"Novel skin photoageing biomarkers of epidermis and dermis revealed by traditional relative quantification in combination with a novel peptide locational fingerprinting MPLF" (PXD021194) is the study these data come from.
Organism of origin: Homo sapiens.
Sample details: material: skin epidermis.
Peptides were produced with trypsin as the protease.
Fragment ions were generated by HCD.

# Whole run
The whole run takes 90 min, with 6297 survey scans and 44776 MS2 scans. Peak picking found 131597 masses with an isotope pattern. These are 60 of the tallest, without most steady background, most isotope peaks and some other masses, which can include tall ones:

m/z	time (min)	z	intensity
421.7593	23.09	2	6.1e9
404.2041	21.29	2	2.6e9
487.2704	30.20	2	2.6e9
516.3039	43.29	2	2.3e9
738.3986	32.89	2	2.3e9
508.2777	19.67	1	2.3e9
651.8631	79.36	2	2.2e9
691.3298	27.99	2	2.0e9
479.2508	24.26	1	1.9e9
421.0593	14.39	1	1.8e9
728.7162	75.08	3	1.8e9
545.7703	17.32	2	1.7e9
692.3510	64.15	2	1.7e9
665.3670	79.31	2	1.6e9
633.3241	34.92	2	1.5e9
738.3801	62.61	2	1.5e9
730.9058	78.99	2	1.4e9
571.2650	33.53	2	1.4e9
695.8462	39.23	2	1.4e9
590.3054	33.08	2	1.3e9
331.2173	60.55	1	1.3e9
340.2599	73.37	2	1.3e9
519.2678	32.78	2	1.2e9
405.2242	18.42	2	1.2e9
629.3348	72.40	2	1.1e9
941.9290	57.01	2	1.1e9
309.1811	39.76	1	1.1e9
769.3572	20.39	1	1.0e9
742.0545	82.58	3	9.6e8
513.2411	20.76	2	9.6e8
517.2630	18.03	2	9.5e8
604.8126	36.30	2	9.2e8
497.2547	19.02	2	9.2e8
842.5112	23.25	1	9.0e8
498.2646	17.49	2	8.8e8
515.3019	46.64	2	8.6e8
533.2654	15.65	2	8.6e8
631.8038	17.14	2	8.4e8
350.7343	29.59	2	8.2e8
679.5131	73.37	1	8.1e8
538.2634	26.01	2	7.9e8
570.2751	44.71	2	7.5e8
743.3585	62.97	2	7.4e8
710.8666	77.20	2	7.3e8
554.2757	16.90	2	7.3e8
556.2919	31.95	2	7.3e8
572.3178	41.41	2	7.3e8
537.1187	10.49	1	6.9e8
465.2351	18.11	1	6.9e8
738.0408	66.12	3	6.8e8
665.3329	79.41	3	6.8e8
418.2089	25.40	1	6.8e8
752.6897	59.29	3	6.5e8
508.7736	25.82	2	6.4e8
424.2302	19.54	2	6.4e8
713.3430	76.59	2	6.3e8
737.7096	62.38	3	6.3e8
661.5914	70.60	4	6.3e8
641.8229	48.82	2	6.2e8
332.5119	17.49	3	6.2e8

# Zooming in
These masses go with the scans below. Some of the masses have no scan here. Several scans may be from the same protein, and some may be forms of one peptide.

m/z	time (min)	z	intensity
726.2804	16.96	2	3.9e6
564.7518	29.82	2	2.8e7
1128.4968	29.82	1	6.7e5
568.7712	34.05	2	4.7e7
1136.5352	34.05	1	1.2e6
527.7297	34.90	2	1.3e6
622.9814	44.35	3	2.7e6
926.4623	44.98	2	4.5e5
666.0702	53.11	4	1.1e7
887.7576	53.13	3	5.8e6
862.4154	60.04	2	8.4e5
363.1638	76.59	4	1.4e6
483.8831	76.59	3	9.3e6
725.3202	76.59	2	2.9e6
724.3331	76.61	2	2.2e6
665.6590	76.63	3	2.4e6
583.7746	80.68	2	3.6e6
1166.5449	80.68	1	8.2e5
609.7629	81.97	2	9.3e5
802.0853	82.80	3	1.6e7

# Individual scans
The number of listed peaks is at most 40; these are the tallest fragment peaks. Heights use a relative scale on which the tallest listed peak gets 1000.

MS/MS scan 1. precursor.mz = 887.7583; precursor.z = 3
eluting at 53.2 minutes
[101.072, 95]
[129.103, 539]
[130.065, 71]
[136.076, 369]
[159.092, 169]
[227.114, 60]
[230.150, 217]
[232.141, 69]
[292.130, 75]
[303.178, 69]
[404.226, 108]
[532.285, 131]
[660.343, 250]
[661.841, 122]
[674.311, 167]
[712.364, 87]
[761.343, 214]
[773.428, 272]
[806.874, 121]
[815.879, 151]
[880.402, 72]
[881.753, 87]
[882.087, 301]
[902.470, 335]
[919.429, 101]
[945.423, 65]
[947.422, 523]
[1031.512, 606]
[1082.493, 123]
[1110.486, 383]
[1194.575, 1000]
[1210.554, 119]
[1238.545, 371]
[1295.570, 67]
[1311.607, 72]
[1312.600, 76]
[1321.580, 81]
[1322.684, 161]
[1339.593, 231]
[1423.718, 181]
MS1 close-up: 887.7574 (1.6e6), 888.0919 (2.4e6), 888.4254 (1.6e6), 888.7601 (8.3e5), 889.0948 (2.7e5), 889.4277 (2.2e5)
Top hit: SRTEAESWYQTKYEELQQTAGR, 0.99
Protein: Keratin, type II cytoskeletal 5 (KRT5, P13647) (or a close relative)
Fragment matches:
101.07	imm Q
136.08	imm Y
159.09	imm W
227.11	b2-NH3
230.15	int(TK)
232.14	y2
292.13	int(YQ)
303.18	y3
404.23	y4
532.29	y5
660.34	y6
661.84	y11^2
674.31	b6
712.36	y12^2
761.34	b7
773.43	y7
806.87	b13-H2O^2
815.88	b13^2
880.40	b14^2
881.75	precursor-H2O^3
882.09	precursor-NH3^3
902.47	y8
919.43	a8
947.42	b8
1031.51	y9
1082.49	a9
1110.49	b9
1194.58	y10
1210.55	a10
1238.55	b10
1321.58	b11-H2O
1339.59	b11
1423.72	y12

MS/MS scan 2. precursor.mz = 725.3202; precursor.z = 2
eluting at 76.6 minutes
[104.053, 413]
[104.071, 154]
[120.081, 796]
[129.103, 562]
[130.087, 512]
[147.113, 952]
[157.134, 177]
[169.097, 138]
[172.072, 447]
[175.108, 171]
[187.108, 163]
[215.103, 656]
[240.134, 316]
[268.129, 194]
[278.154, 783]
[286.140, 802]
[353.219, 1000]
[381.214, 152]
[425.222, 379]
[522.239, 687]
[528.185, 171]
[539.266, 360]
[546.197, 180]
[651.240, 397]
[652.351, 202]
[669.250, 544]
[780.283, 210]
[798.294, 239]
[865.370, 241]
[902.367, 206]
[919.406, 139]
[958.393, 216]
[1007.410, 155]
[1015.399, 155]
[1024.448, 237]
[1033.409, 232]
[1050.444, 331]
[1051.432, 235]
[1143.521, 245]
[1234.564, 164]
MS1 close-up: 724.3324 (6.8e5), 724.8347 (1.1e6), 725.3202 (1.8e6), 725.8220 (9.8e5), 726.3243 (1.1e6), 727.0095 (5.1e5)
Top hit: VDALMDEINFMK with an aluminium ion in place of three protons (+23.958 Da); the site is not settled, 0.90
Protein: Keratin, type II cytoskeletal 5 (KRT5, P13647) (or a close relative)
Fragment matches:
104.05	imm M
120.08	imm F
129.10	y1-H2O
130.09	y1-NH3
147.11	y1
187.11	a2
215.10	b2
268.13	b3-H2O
278.15	y2
286.14	b3
381.21	b4-H2O
425.22	y3
522.24	y4-NH3
539.27	y4
651.24	b6-H2O
652.35	y5
669.25	b6
780.28	b7-H2O
798.29	b7
902.37	y7-H2O
1007.41	b9-H2O
1033.41	y8-H2O

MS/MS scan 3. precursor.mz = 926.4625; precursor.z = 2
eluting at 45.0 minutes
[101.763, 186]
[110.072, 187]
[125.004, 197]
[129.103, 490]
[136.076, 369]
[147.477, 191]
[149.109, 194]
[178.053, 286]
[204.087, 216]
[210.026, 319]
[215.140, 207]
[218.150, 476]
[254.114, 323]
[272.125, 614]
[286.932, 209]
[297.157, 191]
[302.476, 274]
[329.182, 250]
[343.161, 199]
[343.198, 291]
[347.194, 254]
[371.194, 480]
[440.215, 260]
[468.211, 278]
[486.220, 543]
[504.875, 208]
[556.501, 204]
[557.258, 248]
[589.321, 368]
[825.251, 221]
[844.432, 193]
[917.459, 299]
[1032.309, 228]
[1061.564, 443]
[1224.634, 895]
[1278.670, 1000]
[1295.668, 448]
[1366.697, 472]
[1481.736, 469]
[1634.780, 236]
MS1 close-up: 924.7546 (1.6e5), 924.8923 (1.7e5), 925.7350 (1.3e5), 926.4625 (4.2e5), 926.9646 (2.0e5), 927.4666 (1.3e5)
Top hit: K[Formyl]DVDAAYMNKVELEAK, 0.50; else [Formyl]-KDVDAAYMNKVELEAK, 0.35; else other, 0.15
Protein: Keratin, type II cytoskeletal 5 (KRT5, P13647) (or a close relative)
Fragment matches (first sequence):
129.10	a1
136.08	imm Y
218.15	y2
254.11	b2-H2O
272.13	b2
329.18	y3-H2O
343.20	a3
347.19	y3
371.19	b3
468.21	b4-H2O
486.22	b4
557.26	b5
589.32	y5
917.46	precursor-H2O^2
1061.56	y9
1224.63	y10
1295.67	y11
1366.70	y12
1481.74	y13
1634.78	b14

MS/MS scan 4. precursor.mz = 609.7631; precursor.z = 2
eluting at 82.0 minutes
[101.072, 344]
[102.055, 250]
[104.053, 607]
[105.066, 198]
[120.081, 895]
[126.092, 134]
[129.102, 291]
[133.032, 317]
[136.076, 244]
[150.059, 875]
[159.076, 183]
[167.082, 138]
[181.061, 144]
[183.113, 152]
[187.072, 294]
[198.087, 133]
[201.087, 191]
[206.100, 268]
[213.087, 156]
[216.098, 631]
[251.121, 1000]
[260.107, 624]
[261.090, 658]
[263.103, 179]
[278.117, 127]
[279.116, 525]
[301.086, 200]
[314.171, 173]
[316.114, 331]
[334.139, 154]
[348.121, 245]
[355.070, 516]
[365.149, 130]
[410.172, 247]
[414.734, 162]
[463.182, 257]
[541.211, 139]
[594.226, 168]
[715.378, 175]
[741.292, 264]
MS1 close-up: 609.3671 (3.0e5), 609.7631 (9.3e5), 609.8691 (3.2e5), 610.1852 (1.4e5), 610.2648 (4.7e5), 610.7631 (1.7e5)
Top hit: MFFDAELSQM, 0.99
Protein: Keratin, type II cytoskeletal 5 (KRT5, P13647) (or a close relative)
Fragment matches:
101.07	imm Q
102.06	imm E
104.05	imm M
120.08	imm F
150.06	y1
159.08	int(DA-CO)
187.07	int(DA)
198.09	int(SQ-H2O)
201.09	int(AE)
216.10	int(SQ)
251.12	a2
260.11	y2-H2O
261.09	y2-NH3
263.10	int(FD)
278.12	y2
279.12	b2
314.17	int(AEL)
316.11	int(DAE)
334.14	int(FDA)
348.12	y3-NH3
365.15	y3
410.17	int(FFD)
463.18	int(FDAE)
541.21	b4
741.29	b6

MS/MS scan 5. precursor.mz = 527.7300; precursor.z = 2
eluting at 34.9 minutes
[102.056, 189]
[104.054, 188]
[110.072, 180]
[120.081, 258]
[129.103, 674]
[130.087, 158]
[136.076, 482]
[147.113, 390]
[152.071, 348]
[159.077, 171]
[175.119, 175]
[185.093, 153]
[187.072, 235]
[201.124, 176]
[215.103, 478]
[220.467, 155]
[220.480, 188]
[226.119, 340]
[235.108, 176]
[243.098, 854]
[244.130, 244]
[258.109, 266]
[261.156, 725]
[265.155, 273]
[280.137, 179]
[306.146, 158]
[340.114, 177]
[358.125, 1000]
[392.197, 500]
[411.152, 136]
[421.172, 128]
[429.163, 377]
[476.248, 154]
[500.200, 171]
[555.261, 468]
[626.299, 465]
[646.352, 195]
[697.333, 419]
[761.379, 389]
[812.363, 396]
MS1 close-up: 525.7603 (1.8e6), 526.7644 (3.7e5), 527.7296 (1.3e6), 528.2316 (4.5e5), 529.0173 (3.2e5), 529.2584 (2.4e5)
Top hit: [Formyl]-DVDAAYMNK, 0.90
Protein: Keratin, type II cytoskeletal 5 (KRT5, P13647) (or a close relative)
Fragment matches:
104.05	imm M
129.10	y1-H2O
130.09	y1-NH3
136.08	imm Y
147.11	y1
159.08	int(DA-CO)
187.07	int(DA)
215.10	a2
235.11	int(AY)
243.10	b2
244.13	y2-NH3
258.11	int(DAA)
261.16	y2
306.15	int(AAY)
340.11	b3-H2O
358.13	b3
392.20	y3
411.15	b4-H2O
421.17	int(DAAY)
429.16	b4
500.20	b5
555.26	y4
626.30	y5
697.33	y6
812.36	y7

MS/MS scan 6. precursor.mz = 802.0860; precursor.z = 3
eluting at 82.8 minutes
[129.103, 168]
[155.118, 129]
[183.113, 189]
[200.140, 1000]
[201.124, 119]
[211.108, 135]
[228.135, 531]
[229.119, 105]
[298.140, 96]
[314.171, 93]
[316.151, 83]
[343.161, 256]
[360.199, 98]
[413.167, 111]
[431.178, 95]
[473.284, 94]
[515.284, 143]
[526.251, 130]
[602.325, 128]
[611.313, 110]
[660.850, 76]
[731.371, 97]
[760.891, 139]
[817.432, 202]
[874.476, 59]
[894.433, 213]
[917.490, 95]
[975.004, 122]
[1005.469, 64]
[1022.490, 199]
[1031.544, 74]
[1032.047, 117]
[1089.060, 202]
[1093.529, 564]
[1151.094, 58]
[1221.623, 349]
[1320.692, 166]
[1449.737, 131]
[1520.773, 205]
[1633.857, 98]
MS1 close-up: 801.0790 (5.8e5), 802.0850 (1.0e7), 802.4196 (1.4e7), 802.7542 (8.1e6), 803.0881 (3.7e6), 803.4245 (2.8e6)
Top hit: NLDLDSIIAEVKAQYEEIANR, 0.99
Protein: Keratin, type II cytoskeletal 5 (KRT5, P13647) (or a close relative)
Fragment matches:
183.11	int(SI-H2O)
200.14	a2
201.12	int(SI)
211.11	b2-NH3
228.14	b2
229.12	int(LD)
298.14	int(LDS-H2O)
314.17	int(IAE)
316.15	int(LDS)
343.16	b3
360.20	y3
431.18	int(DLDS)
473.28	y4
602.33	y5
611.31	y10^2
660.85	y11^2
731.37	y6
760.89	y13^2
817.43	y14^2
894.43	y7
917.49	y16^2
975.00	y17^2
1005.47	y8-NH3
1022.49	y8
1031.54	y18^2
1032.05	y18^2 13C
1089.06	y19^2
1093.53	y9
1221.62	y10
1320.69	y11
1449.74	y12
1520.77	y13
1633.86	y14

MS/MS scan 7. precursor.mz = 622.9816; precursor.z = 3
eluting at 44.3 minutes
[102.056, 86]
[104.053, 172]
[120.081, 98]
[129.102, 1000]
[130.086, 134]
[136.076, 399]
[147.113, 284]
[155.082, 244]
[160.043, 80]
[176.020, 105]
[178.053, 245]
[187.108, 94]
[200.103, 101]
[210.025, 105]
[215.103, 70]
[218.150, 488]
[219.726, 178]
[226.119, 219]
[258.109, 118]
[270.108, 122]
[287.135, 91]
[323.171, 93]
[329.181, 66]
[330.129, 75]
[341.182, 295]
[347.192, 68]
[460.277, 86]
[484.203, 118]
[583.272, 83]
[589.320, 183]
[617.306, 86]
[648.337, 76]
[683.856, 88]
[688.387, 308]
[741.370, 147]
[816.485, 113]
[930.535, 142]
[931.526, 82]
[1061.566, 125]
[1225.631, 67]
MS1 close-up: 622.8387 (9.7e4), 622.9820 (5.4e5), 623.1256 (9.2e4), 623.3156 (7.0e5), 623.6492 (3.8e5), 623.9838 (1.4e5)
Top hit: [Carbamyl]-KDVDAAYMNKVELEAK, 0.80; else K[Carbamyl]DVDAAYMNKVELEAK, 0.10
Protein: Keratin, type II cytoskeletal 5 (KRT5, P13647) (or a close relative)
Fragment matches (first sequence):
102.06	imm E
104.05	imm M
129.10	y1-H2O
130.09	y1-NH3
136.08	imm Y
147.11	y1
187.11	int(DV-CO)
215.10	int(DV)
218.15	y2
258.11	int(DAA)
270.11	b2-NH3
287.14	b2
329.18	y3-H2O
330.13	int(DVD)
347.19	y3
460.28	y4
484.20	b4-NH3
589.32	y5
617.31	precursor-NH3^3
648.34	y11^2
683.86	y12^2
688.39	y6
741.37	y13^2
816.49	y7
1061.57	y9

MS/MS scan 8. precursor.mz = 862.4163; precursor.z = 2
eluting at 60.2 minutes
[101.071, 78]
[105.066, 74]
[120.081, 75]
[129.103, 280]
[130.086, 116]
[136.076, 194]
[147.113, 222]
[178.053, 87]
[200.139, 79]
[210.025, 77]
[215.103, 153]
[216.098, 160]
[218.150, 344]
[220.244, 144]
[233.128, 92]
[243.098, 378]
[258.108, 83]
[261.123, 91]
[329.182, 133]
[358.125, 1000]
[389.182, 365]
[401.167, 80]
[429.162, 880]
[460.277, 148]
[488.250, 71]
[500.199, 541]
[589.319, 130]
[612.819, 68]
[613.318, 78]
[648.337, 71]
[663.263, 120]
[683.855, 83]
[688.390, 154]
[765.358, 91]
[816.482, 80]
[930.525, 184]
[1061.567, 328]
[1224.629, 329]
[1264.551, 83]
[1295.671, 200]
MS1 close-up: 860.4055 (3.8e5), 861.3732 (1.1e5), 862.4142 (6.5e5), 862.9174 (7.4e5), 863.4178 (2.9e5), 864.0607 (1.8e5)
Compared with scan 5, this peptide measures about 669.37 Da heavier. Shared peaks include that scan's b2, b3, b4, b5 and y1. Moved by the same mass: that scan's y2 to 930.53 (y8 here), y3 to 1061.57 (y9 here), y4 to 1224.63 (y10 here), y5 to 1295.67 (y11 here).
Top hit: [Formyl]-DVDAAYMNKVELEAK, 0.90
Protein: Keratin, type II cytoskeletal 5 (KRT5, P13647) (or a close relative)
Fragment matches:
129.10	y1-H2O
130.09	y1-NH3
136.08	imm Y
147.11	y1
200.14	y2-H2O
215.10	a2
218.15	y2
243.10	b2
258.11	int(DAA)
329.18	y3-H2O
358.13	b3
401.17	a4
429.16	b4
460.28	y4
500.20	b5
589.32	y5
612.82	y10^2
613.32	y10^2 13C
648.34	y11^2
663.26	b6
683.86	y12^2
688.39	y6
816.48	y7
930.53	y8
1061.57	y9
1224.63	y10
1264.55	b11
1295.67	y11

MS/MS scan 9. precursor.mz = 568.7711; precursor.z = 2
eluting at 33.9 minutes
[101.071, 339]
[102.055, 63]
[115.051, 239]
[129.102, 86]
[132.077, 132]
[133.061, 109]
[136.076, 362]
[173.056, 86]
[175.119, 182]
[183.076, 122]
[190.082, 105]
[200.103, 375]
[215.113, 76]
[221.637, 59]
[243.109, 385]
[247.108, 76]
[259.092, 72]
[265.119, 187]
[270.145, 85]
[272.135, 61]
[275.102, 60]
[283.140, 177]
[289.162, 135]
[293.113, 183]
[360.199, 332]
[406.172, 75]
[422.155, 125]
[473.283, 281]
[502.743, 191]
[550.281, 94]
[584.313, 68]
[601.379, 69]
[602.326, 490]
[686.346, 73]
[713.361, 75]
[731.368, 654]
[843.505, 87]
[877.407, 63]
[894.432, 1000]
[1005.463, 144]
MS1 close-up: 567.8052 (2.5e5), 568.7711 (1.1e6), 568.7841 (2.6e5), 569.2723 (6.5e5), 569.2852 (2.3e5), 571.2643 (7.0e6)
Compared with scan 6, this peptide measures about 1267.71 Da lighter. Shared peaks include that scan's y3, y4, y5, y6 and y7.
Top hit: [Carbamyl]-AQYEEIANR, 0.90
Protein: Keratin, type II cytoskeletal 5 (KRT5, P13647) (or a close relative)
Fragment matches:
101.07	imm Q
102.06	imm E
115.05	b1
136.08	imm Y
175.12	y1
215.11	a2
243.11	b2
259.09	int(EE)
265.12	int(YE-CO)
272.14	y2-NH3
275.10	int(YE-H2O)
289.16	y2
293.11	int(YE)
360.20	y3
406.17	b3
422.16	int(YEE)
473.28	y4
502.74	y8-H2O^2
584.31	y5-H2O
602.33	y5
713.36	y6-H2O
731.37	y6
877.41	y7-NH3
894.43	y7
1005.46	y8-NH3

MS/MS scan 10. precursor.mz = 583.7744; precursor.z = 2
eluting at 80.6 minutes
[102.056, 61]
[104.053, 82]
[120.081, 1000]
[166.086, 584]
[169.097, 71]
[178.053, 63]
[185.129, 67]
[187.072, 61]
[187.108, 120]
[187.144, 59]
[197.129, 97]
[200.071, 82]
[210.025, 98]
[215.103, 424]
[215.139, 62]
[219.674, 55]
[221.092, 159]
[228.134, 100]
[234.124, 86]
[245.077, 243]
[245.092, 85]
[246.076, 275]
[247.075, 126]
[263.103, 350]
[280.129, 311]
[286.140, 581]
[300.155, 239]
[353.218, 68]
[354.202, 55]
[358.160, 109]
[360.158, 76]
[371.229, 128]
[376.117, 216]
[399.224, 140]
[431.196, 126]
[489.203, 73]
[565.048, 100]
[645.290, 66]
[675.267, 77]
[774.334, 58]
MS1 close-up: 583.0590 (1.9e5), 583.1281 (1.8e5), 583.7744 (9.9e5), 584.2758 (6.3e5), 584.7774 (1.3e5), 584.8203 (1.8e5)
Top hit: VDALMDEINF, 0.99
Protein: Keratin, type II cytoskeletal 5 (KRT5, P13647) (or a close relative)
Fragment matches:
102.06	imm E
104.05	imm M
120.08	imm F
166.09	y1
185.13	int(AL)
187.07	int(DA)
187.11	a2
215.10	b2
228.13	int(IN)
245.08	int(DE)
247.08	int(MD)
263.10	y2-NH3
280.13	y2
286.14	b3
300.16	int(DAL)
358.16	int(DEI)
360.16	int(LMD)
371.23	a4
376.12	int(MDE)
399.22	b4
431.20	int(DALM)
489.20	int(LMDE)
645.29	b6
774.33	b7

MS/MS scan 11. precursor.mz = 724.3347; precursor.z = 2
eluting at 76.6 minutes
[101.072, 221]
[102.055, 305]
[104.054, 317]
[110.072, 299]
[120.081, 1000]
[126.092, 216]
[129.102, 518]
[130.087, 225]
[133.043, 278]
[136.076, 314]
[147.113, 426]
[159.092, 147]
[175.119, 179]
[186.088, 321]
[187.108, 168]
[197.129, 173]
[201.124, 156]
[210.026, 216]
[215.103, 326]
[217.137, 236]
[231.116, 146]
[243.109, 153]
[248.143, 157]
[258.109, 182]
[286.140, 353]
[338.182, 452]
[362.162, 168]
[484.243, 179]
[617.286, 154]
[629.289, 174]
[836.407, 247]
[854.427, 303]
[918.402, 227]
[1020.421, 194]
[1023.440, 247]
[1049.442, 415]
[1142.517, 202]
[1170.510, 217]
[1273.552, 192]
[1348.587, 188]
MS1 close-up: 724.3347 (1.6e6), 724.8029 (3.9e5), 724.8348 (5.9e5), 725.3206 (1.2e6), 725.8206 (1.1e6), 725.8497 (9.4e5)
Against scan 2, the neutral mass is about 1.97 Da lighter. The peaks in common include that scan's b2, b3 and y1.
Top hit: VDALMDEINFMK with a sodium ion in place of a proton (+21.982 Da) (unlocalised), 0.90
Protein: Keratin, type II cytoskeletal 5 (KRT5, P13647) (or a close relative)
Fragment matches:
104.05	imm M
120.08	imm F
129.10	y1-H2O
130.09	y1-NH3
147.11	y1
187.11	a2
215.10	b2
286.14	b3
617.29	y10^2
918.40	y7
1023.44	b9
1049.44	y8
1142.52	a10
1170.51	b10
1348.59	y11

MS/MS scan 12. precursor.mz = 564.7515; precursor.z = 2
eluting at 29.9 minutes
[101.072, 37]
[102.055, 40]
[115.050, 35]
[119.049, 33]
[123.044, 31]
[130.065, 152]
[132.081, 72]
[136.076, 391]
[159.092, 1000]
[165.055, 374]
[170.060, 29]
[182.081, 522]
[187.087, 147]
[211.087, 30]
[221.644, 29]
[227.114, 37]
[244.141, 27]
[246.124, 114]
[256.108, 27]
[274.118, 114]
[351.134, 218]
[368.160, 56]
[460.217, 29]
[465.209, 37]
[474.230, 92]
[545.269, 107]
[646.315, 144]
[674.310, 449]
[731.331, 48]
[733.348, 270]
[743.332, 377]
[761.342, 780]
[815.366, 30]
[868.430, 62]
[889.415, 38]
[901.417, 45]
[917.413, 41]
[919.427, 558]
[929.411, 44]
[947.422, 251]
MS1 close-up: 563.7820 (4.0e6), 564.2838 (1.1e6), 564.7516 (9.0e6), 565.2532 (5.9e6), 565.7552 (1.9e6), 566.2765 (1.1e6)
Compared with scan 1, this peptide measures about 1532.76 Da lighter. Recurring here: that scan's b6, b7 and b8.
Top hit: SRTEAESWY, 0.99
Protein: Keratin, type II cytoskeletal 5 (KRT5, P13647) (or a close relative)
Fragment matches:
102.06	imm E
136.08	imm Y
159.09	imm W
182.08	y1
227.11	b2-NH3
244.14	b2
246.12	int(SW-CO)
256.11	int(SW-H2O)
274.12	int(SW)
368.16	y2
465.21	b8-H2O^2
474.23	b4
545.27	b5
646.32	a6
674.31	b6
733.35	a7
743.33	b7-H2O
761.34	b7
919.43	a8
929.41	b8-H2O
947.42	b8

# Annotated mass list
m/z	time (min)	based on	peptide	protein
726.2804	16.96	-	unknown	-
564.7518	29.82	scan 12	SRTEAESWY	KRT5 (or a close relative)
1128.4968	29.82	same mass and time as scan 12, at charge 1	SRTEAESWY	KRT5 (or a close relative)
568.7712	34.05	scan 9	[Carbamyl]-AQYEEIANR	KRT5 (or a close relative)
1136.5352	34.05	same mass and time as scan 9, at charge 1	[Carbamyl]-AQYEEIANR	KRT5 (or a close relative)
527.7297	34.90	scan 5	[Formyl]-DVDAAYMNK	KRT5 (or a close relative)
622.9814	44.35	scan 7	[Carbamyl]-KDVDAAYMNKVELEAK (site uncertain)	KRT5 (or a close relative)
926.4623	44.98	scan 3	K[Formyl]DVDAAYMNKVELEAK (site uncertain)	KRT5 (or a close relative)
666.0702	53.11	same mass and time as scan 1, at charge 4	SRTEAESWYQTKYEELQQTAGR	KRT5 (or a close relative)
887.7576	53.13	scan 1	SRTEAESWYQTKYEELQQTAGR	KRT5 (or a close relative)
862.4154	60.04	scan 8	[Formyl]-DVDAAYMNKVELEAK	KRT5 (or a close relative)
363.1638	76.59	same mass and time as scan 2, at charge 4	VDALMDEINFMK plus an aluminium ion in place of three protons (+23.958 Da), site not determined	KRT5 (or a close relative)
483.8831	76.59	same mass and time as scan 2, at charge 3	VDALMDEINFMK with an aluminium ion in place of three protons (+23.958 Da) (unlocalised)	KRT5 (or a close relative)
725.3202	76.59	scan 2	VDALMDEINFMK and an aluminium ion in place of three protons (+23.958 Da), position not fixed by the fragments	KRT5 (or a close relative)
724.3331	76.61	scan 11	VDALMDEINFMK with a sodium ion in place of a proton (+21.982 Da); the site is not settled	KRT5 (or a close relative)
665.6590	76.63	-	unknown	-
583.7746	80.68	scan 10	VDALMDEINF	KRT5 (or a close relative)
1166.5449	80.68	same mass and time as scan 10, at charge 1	VDALMDEINF	KRT5 (or a close relative)
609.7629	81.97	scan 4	MFFDAELSQM	KRT5 (or a close relative)
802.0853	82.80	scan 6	NLDLDSIIAEVKAQYEEIANR	KRT5 (or a close relative)

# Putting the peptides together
- Scans 1, 2, 3, 4, 5, 6, 7, 8, 9, 10, 11 and 12: 10 peptides of Keratin, type II cytoskeletal 5 (KRT5, P13647). These scans cover residues 277-314 and 332-374 of its 590 residues. 3 of the peptides could also come from a close relative.